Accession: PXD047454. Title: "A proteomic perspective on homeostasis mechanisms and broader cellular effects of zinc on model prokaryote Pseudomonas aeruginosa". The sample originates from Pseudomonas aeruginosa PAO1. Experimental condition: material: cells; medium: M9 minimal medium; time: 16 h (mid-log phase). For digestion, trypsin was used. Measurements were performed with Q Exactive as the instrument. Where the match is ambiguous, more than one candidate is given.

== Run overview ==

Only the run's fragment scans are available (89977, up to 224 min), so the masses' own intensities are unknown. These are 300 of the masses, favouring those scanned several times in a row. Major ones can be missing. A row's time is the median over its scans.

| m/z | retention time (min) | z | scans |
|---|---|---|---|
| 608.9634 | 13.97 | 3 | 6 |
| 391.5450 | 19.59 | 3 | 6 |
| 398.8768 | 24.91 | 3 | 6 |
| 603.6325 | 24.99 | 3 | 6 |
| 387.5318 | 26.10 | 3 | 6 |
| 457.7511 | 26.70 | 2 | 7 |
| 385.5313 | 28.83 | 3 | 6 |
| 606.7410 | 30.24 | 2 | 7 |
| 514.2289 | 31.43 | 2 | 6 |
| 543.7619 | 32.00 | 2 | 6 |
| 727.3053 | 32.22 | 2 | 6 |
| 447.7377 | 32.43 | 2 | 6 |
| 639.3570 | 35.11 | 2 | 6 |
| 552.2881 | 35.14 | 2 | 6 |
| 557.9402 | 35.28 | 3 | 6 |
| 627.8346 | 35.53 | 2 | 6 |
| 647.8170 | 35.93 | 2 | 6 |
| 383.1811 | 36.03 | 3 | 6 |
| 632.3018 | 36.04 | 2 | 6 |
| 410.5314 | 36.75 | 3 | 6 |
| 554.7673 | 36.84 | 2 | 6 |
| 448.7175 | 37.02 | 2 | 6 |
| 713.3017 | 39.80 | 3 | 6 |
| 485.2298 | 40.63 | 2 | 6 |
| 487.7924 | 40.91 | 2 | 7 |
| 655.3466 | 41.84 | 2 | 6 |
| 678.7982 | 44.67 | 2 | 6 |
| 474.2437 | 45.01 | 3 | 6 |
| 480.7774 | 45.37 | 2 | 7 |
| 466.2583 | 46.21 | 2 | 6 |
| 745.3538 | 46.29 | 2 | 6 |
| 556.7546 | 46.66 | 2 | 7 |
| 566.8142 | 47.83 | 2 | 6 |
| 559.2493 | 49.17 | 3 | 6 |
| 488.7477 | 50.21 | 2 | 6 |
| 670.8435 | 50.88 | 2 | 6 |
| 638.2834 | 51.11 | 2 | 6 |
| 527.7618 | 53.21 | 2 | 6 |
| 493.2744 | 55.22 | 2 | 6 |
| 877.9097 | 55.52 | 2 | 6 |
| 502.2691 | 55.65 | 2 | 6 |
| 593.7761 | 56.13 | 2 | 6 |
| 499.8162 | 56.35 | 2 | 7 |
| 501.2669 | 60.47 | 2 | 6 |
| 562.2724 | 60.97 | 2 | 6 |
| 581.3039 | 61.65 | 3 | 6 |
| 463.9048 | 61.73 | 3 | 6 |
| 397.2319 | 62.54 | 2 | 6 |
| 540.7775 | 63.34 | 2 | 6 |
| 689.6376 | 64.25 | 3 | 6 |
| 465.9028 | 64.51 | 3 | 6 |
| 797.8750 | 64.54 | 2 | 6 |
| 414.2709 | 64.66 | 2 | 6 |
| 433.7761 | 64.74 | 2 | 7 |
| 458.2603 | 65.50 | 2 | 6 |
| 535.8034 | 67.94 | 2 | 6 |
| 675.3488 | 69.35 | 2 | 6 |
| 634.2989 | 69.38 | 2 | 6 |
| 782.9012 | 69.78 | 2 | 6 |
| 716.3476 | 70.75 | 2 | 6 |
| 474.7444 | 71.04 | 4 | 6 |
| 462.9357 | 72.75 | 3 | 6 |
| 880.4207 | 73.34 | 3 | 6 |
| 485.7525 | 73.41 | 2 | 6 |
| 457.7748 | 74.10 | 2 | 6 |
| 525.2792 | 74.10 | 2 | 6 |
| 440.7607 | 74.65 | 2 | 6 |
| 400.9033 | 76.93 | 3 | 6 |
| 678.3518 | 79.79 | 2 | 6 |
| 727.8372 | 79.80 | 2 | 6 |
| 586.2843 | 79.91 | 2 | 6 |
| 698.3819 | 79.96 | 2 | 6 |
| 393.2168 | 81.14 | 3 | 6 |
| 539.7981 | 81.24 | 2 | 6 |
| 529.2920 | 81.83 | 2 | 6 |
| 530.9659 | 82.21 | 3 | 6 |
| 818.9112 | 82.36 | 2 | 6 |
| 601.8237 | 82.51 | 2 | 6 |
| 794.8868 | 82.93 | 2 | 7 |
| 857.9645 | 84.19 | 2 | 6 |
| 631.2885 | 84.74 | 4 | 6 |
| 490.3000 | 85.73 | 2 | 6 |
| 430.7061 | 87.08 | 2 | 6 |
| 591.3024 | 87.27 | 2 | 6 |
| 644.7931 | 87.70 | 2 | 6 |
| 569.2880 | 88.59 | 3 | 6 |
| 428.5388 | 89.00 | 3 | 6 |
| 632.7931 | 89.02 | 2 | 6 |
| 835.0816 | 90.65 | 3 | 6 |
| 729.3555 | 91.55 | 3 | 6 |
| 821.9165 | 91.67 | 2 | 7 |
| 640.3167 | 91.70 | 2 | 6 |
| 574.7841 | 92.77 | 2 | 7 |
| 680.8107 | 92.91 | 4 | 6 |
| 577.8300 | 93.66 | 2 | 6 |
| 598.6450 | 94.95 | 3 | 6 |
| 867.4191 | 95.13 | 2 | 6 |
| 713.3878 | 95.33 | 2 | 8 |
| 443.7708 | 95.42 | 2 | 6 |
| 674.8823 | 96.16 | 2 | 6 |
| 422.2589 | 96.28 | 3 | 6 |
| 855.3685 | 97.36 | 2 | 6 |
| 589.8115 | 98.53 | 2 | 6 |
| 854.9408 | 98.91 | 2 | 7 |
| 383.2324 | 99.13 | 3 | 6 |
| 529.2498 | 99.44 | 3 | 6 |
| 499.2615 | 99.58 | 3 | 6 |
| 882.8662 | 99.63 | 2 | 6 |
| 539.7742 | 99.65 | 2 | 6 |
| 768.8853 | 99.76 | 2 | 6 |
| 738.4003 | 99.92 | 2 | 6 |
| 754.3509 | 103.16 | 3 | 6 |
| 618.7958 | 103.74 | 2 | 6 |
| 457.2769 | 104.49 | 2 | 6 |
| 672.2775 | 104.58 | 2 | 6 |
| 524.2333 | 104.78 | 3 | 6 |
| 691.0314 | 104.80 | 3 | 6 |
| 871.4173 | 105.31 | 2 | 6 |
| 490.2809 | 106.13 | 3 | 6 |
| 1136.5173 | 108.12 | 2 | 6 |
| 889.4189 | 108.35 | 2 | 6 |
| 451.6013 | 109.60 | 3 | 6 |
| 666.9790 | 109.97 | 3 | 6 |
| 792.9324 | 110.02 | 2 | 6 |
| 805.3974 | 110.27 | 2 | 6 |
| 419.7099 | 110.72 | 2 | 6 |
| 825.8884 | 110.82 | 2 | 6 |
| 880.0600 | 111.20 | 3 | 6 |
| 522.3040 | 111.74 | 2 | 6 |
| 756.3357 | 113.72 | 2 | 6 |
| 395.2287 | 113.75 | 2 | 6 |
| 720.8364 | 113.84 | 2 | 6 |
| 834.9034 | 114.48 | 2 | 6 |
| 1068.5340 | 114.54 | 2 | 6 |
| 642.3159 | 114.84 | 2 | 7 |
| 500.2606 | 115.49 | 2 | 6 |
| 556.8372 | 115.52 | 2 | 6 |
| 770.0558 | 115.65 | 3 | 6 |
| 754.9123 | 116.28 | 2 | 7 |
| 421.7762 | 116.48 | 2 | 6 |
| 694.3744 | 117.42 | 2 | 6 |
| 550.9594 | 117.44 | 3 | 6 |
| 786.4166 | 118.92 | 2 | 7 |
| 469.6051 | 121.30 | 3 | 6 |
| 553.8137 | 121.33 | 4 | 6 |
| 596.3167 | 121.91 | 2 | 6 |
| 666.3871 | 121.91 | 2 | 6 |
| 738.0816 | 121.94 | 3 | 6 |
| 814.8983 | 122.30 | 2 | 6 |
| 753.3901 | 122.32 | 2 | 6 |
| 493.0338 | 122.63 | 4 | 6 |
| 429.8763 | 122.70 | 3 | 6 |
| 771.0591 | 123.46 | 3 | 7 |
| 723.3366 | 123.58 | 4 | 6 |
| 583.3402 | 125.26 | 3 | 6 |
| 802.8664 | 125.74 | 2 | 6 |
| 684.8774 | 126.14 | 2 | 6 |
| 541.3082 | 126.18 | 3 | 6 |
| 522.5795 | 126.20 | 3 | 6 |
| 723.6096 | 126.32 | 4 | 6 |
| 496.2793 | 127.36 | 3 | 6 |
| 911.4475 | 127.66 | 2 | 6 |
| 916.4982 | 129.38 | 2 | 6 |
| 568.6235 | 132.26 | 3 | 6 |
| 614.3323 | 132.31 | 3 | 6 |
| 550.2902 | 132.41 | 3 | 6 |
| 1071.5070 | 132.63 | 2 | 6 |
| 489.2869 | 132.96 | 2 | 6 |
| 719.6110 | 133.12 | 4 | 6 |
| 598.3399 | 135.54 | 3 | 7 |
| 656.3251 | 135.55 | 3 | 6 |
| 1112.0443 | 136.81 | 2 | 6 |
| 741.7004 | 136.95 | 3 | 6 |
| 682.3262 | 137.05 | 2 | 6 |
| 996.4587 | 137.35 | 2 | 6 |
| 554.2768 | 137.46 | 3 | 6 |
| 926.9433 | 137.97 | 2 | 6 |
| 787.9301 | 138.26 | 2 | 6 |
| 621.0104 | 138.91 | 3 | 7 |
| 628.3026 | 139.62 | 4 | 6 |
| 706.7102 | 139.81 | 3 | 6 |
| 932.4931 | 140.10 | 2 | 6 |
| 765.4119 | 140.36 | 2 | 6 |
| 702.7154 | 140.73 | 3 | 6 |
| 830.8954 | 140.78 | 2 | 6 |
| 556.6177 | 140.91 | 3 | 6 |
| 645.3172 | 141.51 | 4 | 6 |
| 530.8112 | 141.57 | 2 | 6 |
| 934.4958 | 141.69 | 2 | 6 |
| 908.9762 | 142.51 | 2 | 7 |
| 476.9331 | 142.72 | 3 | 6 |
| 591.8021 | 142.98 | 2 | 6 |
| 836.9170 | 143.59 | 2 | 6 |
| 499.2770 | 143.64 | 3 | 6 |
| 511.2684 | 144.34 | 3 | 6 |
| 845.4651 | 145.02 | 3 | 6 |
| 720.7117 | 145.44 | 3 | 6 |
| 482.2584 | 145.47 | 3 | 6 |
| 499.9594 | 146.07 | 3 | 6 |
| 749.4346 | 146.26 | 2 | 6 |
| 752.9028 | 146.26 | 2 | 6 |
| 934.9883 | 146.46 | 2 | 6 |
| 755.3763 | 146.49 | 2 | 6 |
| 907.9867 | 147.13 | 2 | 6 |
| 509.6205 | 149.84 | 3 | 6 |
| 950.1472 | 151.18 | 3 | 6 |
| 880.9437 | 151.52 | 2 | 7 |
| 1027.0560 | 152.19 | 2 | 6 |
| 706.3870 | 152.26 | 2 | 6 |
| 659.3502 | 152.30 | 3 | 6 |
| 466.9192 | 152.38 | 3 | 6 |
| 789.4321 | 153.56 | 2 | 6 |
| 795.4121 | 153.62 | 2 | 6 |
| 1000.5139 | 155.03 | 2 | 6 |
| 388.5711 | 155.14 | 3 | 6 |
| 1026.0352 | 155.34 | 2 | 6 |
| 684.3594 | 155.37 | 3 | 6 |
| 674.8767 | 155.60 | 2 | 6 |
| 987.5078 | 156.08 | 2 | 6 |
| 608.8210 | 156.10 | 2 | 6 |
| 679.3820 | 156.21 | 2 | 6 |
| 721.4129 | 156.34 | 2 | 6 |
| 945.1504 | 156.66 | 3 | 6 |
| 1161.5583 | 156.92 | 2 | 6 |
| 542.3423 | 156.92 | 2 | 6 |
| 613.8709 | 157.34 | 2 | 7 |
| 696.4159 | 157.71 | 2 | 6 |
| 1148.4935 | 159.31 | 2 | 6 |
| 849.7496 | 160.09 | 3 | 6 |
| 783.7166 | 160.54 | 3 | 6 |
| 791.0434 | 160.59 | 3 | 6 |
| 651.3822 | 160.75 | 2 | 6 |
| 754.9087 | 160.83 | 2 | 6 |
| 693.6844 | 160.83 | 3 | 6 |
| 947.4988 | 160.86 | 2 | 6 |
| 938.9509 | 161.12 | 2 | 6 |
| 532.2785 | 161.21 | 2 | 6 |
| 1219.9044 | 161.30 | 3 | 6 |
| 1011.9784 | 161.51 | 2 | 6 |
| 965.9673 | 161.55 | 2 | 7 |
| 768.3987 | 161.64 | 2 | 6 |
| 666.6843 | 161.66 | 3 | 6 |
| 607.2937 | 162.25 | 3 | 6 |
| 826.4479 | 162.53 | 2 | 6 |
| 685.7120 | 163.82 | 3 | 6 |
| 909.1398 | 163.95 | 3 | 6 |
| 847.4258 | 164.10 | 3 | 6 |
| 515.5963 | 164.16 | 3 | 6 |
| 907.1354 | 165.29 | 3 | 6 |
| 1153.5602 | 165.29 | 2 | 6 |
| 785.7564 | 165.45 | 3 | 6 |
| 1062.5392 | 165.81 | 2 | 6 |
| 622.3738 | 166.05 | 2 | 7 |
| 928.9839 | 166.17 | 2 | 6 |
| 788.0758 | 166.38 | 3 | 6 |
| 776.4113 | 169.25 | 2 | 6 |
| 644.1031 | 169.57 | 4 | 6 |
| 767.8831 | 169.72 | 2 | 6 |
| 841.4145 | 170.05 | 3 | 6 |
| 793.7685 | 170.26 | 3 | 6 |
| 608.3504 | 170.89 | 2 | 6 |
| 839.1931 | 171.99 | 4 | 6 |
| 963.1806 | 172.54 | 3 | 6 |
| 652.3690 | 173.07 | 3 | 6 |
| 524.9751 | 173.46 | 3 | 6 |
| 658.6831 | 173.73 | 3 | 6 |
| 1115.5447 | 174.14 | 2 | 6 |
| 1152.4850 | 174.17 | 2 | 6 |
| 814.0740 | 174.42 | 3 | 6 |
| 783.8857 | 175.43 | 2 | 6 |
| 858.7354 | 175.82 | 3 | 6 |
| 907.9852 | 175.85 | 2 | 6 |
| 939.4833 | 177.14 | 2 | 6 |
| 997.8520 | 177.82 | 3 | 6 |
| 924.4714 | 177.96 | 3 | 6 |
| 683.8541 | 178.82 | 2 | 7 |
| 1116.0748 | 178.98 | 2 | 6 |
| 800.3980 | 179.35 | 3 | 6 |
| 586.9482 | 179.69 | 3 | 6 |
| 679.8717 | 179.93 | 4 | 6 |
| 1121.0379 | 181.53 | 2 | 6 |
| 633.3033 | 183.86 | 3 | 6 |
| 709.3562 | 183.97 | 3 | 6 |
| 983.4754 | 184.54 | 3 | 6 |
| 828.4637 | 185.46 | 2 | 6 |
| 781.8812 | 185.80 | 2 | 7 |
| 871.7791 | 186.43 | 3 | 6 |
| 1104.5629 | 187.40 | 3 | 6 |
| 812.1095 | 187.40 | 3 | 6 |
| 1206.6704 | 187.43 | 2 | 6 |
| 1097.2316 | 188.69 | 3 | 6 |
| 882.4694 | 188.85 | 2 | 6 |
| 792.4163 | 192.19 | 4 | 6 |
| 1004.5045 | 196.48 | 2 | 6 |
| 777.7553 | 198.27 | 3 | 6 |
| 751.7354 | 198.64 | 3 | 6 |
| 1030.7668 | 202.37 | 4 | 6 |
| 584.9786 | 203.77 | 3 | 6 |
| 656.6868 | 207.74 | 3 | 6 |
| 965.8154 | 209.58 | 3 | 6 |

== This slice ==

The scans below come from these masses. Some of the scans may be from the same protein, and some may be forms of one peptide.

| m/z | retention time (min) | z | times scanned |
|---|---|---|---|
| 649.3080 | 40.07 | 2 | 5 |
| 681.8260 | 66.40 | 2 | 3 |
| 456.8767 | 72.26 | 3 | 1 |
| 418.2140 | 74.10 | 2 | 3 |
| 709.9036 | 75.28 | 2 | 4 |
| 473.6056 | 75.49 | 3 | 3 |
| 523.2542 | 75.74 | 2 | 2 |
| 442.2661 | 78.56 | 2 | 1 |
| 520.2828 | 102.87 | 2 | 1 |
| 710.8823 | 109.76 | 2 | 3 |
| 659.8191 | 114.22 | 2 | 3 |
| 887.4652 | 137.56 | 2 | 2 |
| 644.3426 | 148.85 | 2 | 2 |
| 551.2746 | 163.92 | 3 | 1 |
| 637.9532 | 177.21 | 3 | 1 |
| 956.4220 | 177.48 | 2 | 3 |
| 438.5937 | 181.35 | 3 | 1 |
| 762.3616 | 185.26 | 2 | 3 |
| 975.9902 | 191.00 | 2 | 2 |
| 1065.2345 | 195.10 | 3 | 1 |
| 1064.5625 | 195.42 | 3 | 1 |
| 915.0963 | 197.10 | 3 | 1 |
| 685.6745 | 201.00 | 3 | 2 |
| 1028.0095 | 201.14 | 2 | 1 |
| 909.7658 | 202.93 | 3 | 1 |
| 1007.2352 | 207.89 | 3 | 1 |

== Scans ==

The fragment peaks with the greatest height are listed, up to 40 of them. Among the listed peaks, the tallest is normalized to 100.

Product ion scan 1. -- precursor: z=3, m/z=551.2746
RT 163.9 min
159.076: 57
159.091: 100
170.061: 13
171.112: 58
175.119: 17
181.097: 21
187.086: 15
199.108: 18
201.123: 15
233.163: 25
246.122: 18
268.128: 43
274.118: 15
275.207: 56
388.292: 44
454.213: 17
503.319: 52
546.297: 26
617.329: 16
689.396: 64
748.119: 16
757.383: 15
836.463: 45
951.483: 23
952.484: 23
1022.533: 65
Suggested sequence: SAPTSWADFWDIKK, probability 0.99
Fragment assignments:
159.076: b2
159.091: immonium W
171.112: internal PT-CO
181.097: internal PT-H2O
199.108: internal PT
246.122: internal SW-CO
274.118: internal SW
275.207: y2
388.292: y3
503.319: y4
689.396: y5
836.463: y6
951.483: y7
952.484: y7 13C
1022.533: y8

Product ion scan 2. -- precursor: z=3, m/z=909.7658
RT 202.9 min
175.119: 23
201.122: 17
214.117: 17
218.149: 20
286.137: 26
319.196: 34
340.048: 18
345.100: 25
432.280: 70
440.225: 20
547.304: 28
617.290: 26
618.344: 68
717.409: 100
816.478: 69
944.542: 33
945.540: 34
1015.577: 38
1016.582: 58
Suggested sequence: LSMADVMGESAYNDDLAQVVADLTAK, probability 0.90
Fragment assignments:
201.122: b2
218.149: y2
286.137: internal ADV
319.196: y3
345.100: internal NDD
432.280: y4
547.304: y5
617.290: b6
618.344: y6
717.409: y7
816.478: y8
944.542: y9
945.540: y9 13C
1015.577: y10

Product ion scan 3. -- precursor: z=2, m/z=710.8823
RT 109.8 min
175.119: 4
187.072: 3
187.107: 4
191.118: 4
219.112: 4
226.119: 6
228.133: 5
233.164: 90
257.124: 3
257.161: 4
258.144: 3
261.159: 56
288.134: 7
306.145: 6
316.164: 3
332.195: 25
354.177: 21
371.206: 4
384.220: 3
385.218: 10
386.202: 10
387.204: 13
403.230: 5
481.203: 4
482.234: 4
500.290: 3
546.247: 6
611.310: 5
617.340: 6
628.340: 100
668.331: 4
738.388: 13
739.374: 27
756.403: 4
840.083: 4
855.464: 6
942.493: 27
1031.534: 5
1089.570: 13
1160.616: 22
Suggested sequence: FIAFSVQPQQQK, probability 0.99
Fragment assignments:
187.107: internal SV
191.118: internal AF-CO
219.112: internal AF
226.119: internal QP
228.133: internal VQ
233.164: a2
257.124: internal QQ
257.161: y2-H2O
258.144: y2-NH3
261.159: b2
288.134: internal AFS-H2O
306.145: internal AFS
332.195: b3
354.177: internal QPQ
385.218: y3-H2O
386.202: y3-NH3
403.230: y3
482.234: internal QPQQ
611.310: y5-NH3
628.340: y5
739.374: y6-NH3
756.403: y6
855.464: y7
942.493: y8
1089.570: y9
1160.616: y10

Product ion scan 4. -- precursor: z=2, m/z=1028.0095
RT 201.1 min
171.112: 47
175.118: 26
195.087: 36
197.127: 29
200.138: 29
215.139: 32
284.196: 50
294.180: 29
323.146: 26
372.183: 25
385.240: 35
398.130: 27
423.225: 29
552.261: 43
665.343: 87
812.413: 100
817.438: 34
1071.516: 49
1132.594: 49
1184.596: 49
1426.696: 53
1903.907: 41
Suggested sequence: GLLTEDNGALC[Carbamidomethyl]VFLEEFK, probability 0.99
Fragment assignments:
171.112: b2
197.127: internal LT-H2O
215.139: internal LT
284.196: b3
294.180: y2
385.240: b4
423.225: y3
552.261: y4
665.343: y5
812.413: y6
1071.516: y8
1184.596: y9
1426.696: y12

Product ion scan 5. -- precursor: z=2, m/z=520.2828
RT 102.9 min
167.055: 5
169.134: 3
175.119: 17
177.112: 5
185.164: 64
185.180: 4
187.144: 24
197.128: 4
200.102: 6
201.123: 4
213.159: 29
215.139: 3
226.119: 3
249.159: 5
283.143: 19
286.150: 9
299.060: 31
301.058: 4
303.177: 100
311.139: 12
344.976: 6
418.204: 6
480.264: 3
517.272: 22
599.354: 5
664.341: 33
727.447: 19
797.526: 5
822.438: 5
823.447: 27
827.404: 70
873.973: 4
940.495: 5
Suggested sequence: VLYFVDQR, probability 0.99
Fragment assignments:
175.119: y1
185.164: a2
213.159: b2
283.143: internal YF-CO
286.150: y2-NH3
303.177: y2
311.139: internal YF
418.204: y3
517.272: y4
664.341: y5
827.404: y6
940.495: y7

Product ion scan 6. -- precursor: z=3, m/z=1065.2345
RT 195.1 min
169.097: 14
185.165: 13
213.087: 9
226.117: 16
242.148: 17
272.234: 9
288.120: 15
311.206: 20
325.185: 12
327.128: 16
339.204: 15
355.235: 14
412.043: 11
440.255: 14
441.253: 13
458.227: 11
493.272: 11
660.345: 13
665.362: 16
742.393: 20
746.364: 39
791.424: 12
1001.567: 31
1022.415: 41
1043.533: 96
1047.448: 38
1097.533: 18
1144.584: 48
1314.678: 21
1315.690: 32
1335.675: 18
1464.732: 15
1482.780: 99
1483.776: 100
Suggested sequence: QLIQQALDQLTADGTLPAGLTPDIQVENTK as its M+2 isotope, probability 0.60
Fragment assignments:
226.117: internal PAG
242.148: b2
288.120: internal TAD
339.204: internal LPAG
355.235: b3
458.227: internal DQLT
665.362: b6-NH3
1043.533: y9
1144.584: y10
1314.678: y12
1315.690: y12 13C
1482.780: y14
1483.776: y14 13C

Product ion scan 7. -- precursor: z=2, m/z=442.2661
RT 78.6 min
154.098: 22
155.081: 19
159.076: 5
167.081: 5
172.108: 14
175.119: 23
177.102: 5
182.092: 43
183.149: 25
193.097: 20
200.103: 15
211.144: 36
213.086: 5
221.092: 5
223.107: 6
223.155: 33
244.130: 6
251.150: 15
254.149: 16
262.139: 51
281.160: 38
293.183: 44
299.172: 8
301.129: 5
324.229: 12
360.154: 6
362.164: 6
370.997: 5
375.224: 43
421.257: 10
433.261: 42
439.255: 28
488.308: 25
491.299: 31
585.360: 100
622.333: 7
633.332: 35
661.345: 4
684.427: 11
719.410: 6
Suggested sequence: QAVPLLDK, probability 0.99
Fragment assignments:
172.108: a2
182.092: b2-H2O
183.149: internal PL-CO
200.103: b2
211.144: internal PL
244.130: y2-H2O
262.139: y2
281.160: b3-H2O
293.183: y5 2+
299.172: b3
324.229: internal PLL
375.224: y3
433.261: parent-H2O 2+
439.255: internal PLLD
488.308: y4
491.299: b5-H2O
585.360: y5
684.427: y6
719.410: b7-H2O

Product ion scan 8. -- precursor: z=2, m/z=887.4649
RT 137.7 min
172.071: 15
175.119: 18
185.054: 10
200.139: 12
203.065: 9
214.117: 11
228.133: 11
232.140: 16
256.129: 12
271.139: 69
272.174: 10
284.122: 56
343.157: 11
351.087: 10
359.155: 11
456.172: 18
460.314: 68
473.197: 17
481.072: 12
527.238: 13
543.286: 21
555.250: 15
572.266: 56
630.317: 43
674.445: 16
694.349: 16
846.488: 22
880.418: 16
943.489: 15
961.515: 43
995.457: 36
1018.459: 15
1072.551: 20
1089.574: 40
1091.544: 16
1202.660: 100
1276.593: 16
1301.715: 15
Suggested sequence: DSVGNVLQDGDTITVIK, probability 0.99
Fragment assignments:
172.071: internal GN
185.054: b2-H2O
203.065: b2
214.117: internal NV
271.139: internal VGN
284.122: b3-H2O
359.155: b4
456.172: b5-NH3
460.314: y4
473.197: b5
572.266: b6
674.445: y6
846.488: y8
961.515: y9
1072.551: y10-NH3
1089.574: y10
1202.660: y11
1301.715: y12

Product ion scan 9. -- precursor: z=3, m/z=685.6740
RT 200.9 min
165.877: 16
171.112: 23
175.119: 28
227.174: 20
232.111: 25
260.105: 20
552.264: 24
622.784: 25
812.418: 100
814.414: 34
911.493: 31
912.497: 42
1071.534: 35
The same neutral mass as scan 4, at another charge and at about the same time. The peaks in common include scan 4's b2, y4, y6 and y8.
Suggested sequence: GLLTEDNGALC[Carbamidomethyl]VFLEEFK, probability 0.90
Fragment assignments:
171.112: b2
227.174: internal LL
232.111: internal C[Carbamidomethyl]V-CO
260.105: internal C[Carbamidomethyl]V
552.264: y4
812.418: y6
911.493: y7
1071.534: y8

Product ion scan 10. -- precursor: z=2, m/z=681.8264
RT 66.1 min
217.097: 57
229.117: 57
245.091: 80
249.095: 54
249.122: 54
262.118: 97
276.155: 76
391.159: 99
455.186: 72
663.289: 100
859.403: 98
Suggested sequence: FNEISLSHC[Carbamidomethyl]QK, probability 0.90
Fragment assignments:
245.091: b2-NH3
262.118: b2
391.159: b3
859.403: y7

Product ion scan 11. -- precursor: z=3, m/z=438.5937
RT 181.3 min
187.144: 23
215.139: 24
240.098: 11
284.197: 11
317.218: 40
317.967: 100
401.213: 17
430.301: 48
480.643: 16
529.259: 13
Suggested sequence: TLEQGLELLGLK, probability 0.90
Fragment assignments:
187.144: a2
215.139: b2
284.197: internal LLG
317.218: y3
430.301: y4
529.259: b5

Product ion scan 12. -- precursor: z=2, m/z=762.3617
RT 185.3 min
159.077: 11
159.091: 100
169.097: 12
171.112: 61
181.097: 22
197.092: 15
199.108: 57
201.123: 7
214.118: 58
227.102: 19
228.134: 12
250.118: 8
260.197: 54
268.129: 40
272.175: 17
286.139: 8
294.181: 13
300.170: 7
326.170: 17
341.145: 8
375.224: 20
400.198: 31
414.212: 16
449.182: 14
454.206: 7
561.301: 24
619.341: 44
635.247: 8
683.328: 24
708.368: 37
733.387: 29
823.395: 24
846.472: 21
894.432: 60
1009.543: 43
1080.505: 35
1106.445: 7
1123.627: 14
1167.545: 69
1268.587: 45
Against scan 1, the neutral mass is about 128.09 Da lighter. Shared peaks include scan 1's b2. Shifted by that mass: that scan's y3 to 260.197 (y2 here), y4 to 375.224 (y3 here), y5 to 561.301 (y4 here), y6 to 708.368 (y5 here), y7 to 823.395 (y6 here).
Suggested sequence: SAPTSWADFWDIK, probability 0.99
Fragment assignments:
159.077: b2
159.091: immonium W
169.097: internal AP
171.112: internal PT-CO
181.097: internal PT-H2O
199.108: internal PT
228.134: a3
260.197: y2
268.129: internal PTS-H2O
286.139: internal PTS
375.224: y3
449.182: internal DFW
561.301: y4
683.328: y11 2+
708.368: y5
823.395: y6
894.432: y7
1080.505: y8
1167.545: y9
1268.587: y10
Probable second peptide in the scan: VNWLYINPEVFK, charge 2, m/z 761.41; its peaks: b2 214.118, y2 294.181, b3 400.198, y5 619.341, y6 733.387, y7 846.472

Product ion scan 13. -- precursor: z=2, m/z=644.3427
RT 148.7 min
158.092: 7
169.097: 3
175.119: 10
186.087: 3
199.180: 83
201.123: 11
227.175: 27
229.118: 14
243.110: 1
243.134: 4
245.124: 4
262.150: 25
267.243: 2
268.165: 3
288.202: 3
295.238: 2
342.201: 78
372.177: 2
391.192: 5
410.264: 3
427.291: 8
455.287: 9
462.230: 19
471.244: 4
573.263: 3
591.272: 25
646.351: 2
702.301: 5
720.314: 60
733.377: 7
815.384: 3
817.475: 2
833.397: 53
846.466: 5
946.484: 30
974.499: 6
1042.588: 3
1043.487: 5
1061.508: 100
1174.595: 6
Suggested sequence: LIDLLEEAESR, probability 0.99
Fragment assignments:
158.092: y1-NH3
175.119: y1
199.180: a2
201.123: internal ID-CO
227.175: b2
229.118: internal ID
243.134: internal LE
245.124: y2-NH3
262.150: y2
342.201: b3
372.177: internal LEE
391.192: y3
427.291: a4
455.287: b4
462.230: y4
471.244: internal DLLE
573.263: y5-H2O
591.272: y5
702.301: y6-H2O
720.314: y6
815.384: y7-H2O
833.397: y7
946.484: y8
1061.508: y9
1174.595: y10

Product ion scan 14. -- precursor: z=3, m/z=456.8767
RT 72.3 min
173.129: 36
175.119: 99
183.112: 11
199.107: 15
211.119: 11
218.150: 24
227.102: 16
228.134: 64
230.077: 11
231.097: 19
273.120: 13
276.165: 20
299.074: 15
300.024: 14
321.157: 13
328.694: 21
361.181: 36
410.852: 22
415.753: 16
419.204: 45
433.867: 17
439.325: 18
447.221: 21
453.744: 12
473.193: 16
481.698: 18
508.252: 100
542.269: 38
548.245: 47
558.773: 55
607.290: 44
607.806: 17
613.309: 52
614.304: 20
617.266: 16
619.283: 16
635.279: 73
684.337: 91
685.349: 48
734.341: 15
Suggested sequence: RFDESPEFADR, probability 0.99
Fragment assignments:
175.119: y1
273.120: y2-NH3
361.181: y3
419.204: b3
508.252: y4
548.245: b4
617.266: b5-H2O
619.283: y5-H2O
635.279: b5
734.341: y6

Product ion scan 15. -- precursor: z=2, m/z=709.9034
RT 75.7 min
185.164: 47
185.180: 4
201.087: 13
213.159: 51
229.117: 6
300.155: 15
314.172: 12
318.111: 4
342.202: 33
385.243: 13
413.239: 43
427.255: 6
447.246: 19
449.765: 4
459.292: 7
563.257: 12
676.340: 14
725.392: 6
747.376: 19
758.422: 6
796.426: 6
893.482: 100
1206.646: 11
Suggested sequence: LVEAIPAHEQLAK, probability 0.50; alternatively LVEALPAHEQLAK, probability 0.50
Leucine and isoleucine cannot be told apart here.
Fragment assignments under the best match:
185.164: a2
201.087: internal EA
213.159: b2
229.117: internal VE
300.155: internal VEA
314.172: internal EAI
342.202: b3
385.243: a4
413.239: b4
447.246: y8 2+
459.292: y4
563.257: internal PAHEQ
676.340: internal PAHEQL
725.392: y6
796.426: y7
893.482: y8
1206.646: y11

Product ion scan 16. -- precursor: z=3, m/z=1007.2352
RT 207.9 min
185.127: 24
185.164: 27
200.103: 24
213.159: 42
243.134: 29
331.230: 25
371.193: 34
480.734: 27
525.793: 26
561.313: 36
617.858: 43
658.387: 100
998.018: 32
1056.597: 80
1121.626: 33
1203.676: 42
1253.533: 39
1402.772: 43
Suggested sequence: IVLEQPQELALAAQLAQFGDLINNVALK, probability 0.45; alternatively IVLEQPQELALAAQLAQFGDLLNNVALK, probability 0.45
Leucine and isoleucine cannot be told apart here.
Fragment assignments under the best match:
185.127: internal LA
185.164: a2
200.103: internal AQ
213.159: b2
243.134: internal LE
331.230: y3
371.193: internal LEQ
658.387: y6
1056.597: y10
1121.626: b10
1203.676: y11
1402.772: y13

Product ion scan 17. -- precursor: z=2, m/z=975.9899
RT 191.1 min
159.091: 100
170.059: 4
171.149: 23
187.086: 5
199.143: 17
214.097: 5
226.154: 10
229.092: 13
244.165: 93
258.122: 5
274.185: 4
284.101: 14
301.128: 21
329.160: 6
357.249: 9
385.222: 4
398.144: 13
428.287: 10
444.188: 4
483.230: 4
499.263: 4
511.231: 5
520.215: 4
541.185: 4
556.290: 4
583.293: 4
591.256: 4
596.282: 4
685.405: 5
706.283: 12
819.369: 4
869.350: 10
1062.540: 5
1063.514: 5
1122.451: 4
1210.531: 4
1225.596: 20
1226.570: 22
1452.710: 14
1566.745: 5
Suggested sequence: VVWNGGIYDFDAWAIPK, probability 0.99
Fragment assignments:
159.091: immonium W
171.149: a2
199.143: b2
226.154: y2-H2O
229.092: internal NGG
244.165: y2
258.122: internal AW
301.128: internal WN
329.160: internal AWA
357.249: y3
385.222: b3
428.287: y4
444.188: internal DAWA
499.263: b4
520.215: internal FDAW
556.290: b5
596.282: b6-NH3
685.405: y6
1062.540: y9
1225.596: y10
1452.710: y13
1566.745: y14

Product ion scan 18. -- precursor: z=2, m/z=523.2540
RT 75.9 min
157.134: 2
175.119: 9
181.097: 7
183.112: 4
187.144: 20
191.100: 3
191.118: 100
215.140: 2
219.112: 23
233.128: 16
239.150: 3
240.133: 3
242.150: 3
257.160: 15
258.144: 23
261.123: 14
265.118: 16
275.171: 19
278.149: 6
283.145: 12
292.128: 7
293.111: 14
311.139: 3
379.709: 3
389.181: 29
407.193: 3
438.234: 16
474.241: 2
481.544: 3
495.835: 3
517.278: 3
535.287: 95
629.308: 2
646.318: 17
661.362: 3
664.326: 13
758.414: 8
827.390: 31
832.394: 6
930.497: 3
Suggested sequence: AFYEPYQK, probability 0.99
Fragment assignments:
191.118: a2
219.112: b2
233.128: internal PY-CO
257.160: y2-H2O
258.144: y2-NH3
261.123: internal PY
265.118: internal YE-CO
275.171: y2
283.145: internal FY-CO
292.128: internal YQ
293.111: internal YE
311.139: internal FY
389.181: internal PYQ
438.234: y3
517.278: y4-H2O
535.287: y4
646.318: y5-H2O
664.326: y5
827.390: y6

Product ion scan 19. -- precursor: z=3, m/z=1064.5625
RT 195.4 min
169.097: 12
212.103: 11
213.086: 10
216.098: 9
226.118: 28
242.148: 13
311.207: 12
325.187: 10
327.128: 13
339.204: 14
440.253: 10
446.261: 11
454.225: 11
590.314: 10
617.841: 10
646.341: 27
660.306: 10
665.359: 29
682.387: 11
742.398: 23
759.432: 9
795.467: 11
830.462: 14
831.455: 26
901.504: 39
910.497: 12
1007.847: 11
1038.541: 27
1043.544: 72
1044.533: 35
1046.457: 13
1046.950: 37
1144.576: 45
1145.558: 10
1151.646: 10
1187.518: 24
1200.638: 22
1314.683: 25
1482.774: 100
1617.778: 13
Suggested sequence: QLIQQALDQLTADGTLPAGLTPDIQVENTK, probability 0.90
Fragment assignments:
169.097: internal PA
213.086: internal PD
216.098: internal NT
226.118: internal PAG
242.148: b2
339.204: internal LPAG
454.225: internal PDIQ
590.314: y5
665.359: b6-NH3
682.387: b6
795.467: b7
831.455: y7
910.497: b8
1038.541: b9
1043.544: y9
1144.576: y10
1151.646: b10
1314.683: y12
1482.774: y14

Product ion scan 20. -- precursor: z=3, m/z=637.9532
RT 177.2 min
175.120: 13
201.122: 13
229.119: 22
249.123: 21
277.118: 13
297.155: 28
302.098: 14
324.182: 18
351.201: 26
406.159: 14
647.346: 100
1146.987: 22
Suggested sequence: GC[Carbamidomethyl]DEGLFEELDPAQFGK, probability 0.60
Fragment assignments:
201.122: internal LD-CO
229.119: internal LD
249.123: internal FE-CO
277.118: internal FE
297.155: internal PAQ
302.098: internal DEG
324.182: y6 2+
351.201: y3
406.159: internal FEE
647.346: y6

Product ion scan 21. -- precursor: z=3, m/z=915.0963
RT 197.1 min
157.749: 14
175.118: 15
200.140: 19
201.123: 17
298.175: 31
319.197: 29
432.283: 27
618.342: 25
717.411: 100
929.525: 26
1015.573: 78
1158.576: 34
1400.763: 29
Suggested sequence: LSMADVM[Oxidation]GESAYNDDLAQVVADLTAK, probability 0.35; alternatively LSM[Oxidation]ADVMGESAYNDDLAQVVADLTAK, probability 0.20
Same sequence; the site is what is uncertain.
Fragment assignments under the best match:
200.140: y2-H2O
201.123: b2
319.197: y3
432.283: y4
618.342: y6
717.411: y7
1015.573: y10

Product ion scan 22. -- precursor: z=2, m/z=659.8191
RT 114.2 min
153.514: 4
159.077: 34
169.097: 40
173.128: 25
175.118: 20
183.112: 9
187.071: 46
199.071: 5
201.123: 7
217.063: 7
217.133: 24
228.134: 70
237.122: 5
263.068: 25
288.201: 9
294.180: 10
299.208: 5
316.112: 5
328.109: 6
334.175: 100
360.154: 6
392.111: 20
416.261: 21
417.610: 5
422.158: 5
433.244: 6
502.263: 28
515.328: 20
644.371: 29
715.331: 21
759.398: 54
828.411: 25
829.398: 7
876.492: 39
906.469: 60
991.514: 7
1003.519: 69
Suggested sequence: GEEPFDEVQLR, probability 0.99
Fragment assignments:
159.077: a2
175.118: y1
187.071: b2
228.134: internal VQ
288.201: y2
316.112: b3
360.154: internal PFD
416.261: y3
502.263: y8 2+
515.328: y4
644.371: y5
759.398: y6
906.469: y7
1003.519: y8

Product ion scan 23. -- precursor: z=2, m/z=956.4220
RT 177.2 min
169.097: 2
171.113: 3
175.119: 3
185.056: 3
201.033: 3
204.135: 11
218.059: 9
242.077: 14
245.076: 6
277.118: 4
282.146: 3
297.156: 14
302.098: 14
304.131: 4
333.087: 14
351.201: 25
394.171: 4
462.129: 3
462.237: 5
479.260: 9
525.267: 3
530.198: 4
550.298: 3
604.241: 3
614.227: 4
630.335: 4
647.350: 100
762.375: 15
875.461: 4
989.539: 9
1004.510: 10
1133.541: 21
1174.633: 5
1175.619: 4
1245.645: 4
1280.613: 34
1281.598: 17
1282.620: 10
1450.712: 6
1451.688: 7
Suggested sequence: GC[Carbamidomethyl]DEGLFEELDPAQFGK, probability 0.99
Fragment assignments:
169.097: internal PA
171.113: internal GL
204.135: y2
218.059: b2
245.076: internal DE
277.118: internal FE
297.156: internal PAQ
302.098: internal DEG
333.087: b3
351.201: y3
462.129: b4
462.237: y4-NH3
479.260: y4
550.298: y5
614.227: b6-H2O
647.350: y6
762.375: y7
875.461: y8
1004.510: y9
1133.541: y10
1280.613: y11
1450.712: y13

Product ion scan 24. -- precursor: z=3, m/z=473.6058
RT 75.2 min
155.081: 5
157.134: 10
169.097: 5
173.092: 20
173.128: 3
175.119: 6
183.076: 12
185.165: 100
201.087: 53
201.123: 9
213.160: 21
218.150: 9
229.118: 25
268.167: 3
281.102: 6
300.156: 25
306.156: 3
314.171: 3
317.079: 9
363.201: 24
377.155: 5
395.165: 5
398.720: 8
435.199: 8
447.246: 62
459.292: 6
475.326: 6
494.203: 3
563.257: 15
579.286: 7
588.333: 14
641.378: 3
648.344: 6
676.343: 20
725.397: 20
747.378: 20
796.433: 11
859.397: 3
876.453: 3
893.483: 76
Suggested sequence: LVEAIPAHEQLAK, probability 0.50; alternatively LVEALPAHEQLAK, probability 0.50
Leucine and isoleucine cannot be told apart here.
Fragment assignments under the best match:
169.097: internal PA
173.092: internal EA-CO
183.076: internal EA-H2O
185.165: a2
201.087: internal EA
201.123: y2-NH3
213.160: b2
218.150: y2
229.118: internal VE
300.156: internal VEA
306.156: internal PAH
314.171: internal EAI
363.201: y6 2+
377.155: internal HEQ-H2O
395.165: internal HEQ
398.720: y7 2+
435.199: internal PAHE
447.246: y8 2+
459.292: y4
563.257: internal PAHEQ
588.333: y5
676.343: internal PAHEQL
725.397: y6
796.433: y7
876.453: y8-NH3
893.483: y8

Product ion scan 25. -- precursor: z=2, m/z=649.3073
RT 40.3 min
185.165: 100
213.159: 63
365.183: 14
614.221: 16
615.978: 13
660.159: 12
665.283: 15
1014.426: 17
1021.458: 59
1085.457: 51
Suggested sequence: IVAGEYNGEM[Oxidation]AK, probability 0.90
Fragment assignments:
185.165: a2
213.159: b2
365.183: y3
665.283: y6
1014.426: y9
1021.458: y10-CH4SO
1085.457: y10

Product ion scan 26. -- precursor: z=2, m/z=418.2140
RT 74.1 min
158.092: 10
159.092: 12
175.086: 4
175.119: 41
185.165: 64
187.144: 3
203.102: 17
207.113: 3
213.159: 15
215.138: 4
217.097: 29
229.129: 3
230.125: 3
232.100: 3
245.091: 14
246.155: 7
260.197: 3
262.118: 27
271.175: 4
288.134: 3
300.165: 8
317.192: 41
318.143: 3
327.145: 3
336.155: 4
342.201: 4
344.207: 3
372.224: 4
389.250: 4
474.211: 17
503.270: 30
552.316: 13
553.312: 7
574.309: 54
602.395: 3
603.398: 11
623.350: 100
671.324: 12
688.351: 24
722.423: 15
Suggested sequence: FNAWAAR, probability 0.99
Fragment assignments:
158.092: y1-NH3
159.092: immonium W
175.119: y1
229.129: y2-NH3
245.091: b2-NH3
246.155: y2
262.118: b2
300.165: y3-NH3
317.192: y3
503.270: y4
574.309: y5
671.324: y6-NH3
688.351: y6
Probable second peptide in the scan: LVAYTIR, charge 2, m/z 418.25; its peaks: b2 213.159, y3 389.250, y4 552.316, y5 623.350, y6 722.423

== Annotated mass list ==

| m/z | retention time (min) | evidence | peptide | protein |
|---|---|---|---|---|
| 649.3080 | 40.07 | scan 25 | IVAGEYNGEM[Oxidation]AK | Probable binding protein component of ABC transporter (Q9I5T4) |
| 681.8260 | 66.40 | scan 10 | FNEISLSHC[Carbamidomethyl]QK | argS |
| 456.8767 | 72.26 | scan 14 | RFDESPEFADR | argS |
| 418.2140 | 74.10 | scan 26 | FNAWAAR | Probable binding protein component of ABC transporter (Q9I5T4) |
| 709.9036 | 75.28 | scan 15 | LVEAIPAHEQLAK (I or L uncertain) | argS |
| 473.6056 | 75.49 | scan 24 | LVEAIPAHEQLAK (I or L uncertain) | argS |
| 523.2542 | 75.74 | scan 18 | AFYEPYQK | Probable binding protein component of ABC transporter (Q9I5T4) |
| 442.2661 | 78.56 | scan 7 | QAVPLLDK | Probable binding protein component of ABC transporter (Q9I5T4) |
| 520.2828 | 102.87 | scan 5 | VLYFVDQR | argS |
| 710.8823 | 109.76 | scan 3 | FIAFSVQPQQQK | Probable binding protein component of ABC transporter (Q9I5T4) |
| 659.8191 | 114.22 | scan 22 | GEEPFDEVQLR | argS |
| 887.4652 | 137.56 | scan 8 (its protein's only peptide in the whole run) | DSVGNVLQDGDTITVIK | Protein YjdM (Q9I704) (rests on one peptide) |
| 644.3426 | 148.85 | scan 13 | LIDLLEEAESR | argS |
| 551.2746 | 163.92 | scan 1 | SAPTSWADFWDIKK | Probable binding protein component of ABC transporter (Q9I5T4) |
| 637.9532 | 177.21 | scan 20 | GC[Carbamidomethyl]DEGLFEELDPAQFGK (uncertain) | Probable binding protein component of ABC transporter (Q9I5T4), if the peptide is right |
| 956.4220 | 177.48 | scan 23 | GC[Carbamidomethyl]DEGLFEELDPAQFGK | Probable binding protein component of ABC transporter (Q9I5T4) |
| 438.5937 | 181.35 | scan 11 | TLEQGLELLGLK | argS |
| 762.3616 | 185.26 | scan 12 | SAPTSWADFWDIK | Probable binding protein component of ABC transporter (Q9I5T4) |
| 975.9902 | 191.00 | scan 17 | VVWNGGIYDFDAWAIPK | Probable binding protein component of ABC transporter (Q9I5T4) |
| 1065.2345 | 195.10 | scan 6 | QLIQQALDQLTADGTLPAGLTPDIQVENTK as its M+2 isotope (uncertain) | argS, if the peptide is right |
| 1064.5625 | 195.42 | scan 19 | QLIQQALDQLTADGTLPAGLTPDIQVENTK | argS |
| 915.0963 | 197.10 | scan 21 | LSMADVM[Oxidation]GESAYNDDLAQVVADLTAK (only a guess) | argS, if the peptide is right |
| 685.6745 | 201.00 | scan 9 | GLLTEDNGALC[Carbamidomethyl]VFLEEFK | argS |
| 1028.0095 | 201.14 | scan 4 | GLLTEDNGALC[Carbamidomethyl]VFLEEFK | argS |
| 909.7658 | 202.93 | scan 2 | LSMADVMGESAYNDDLAQVVADLTAK | argS |
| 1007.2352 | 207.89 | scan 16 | IVLEQPQELALAAQLAQFGDLINNVALK (I or L uncertain) | argS |

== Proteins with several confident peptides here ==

- Scans 1, 3, 7, 12, 17, 18, 23, 25 and 26: 9 peptides of Probable binding protein component of ABC transporter (PA0604, Q9I5T4). These scans cover residues 46-53, 59-70, 95-111, 143-156, 248-264, 275-286, 300-307 and 342-348 of its 348 residues. Scan 20 may belong here too.
- Scans 2, 4, 5, 9, 10, 11, 13, 14, 15, 16, 19, 22 and 24: 11 peptides of Arginine--tRNA ligase (argS, Q9HUC8). These scans cover residues 7-36, 66-78, 202-212, 234-244, 253-296, 336-343, 393-403, 419-429, 496-523 and 571-582 of its 587 residues. Scans 6 and 21 may belong here too.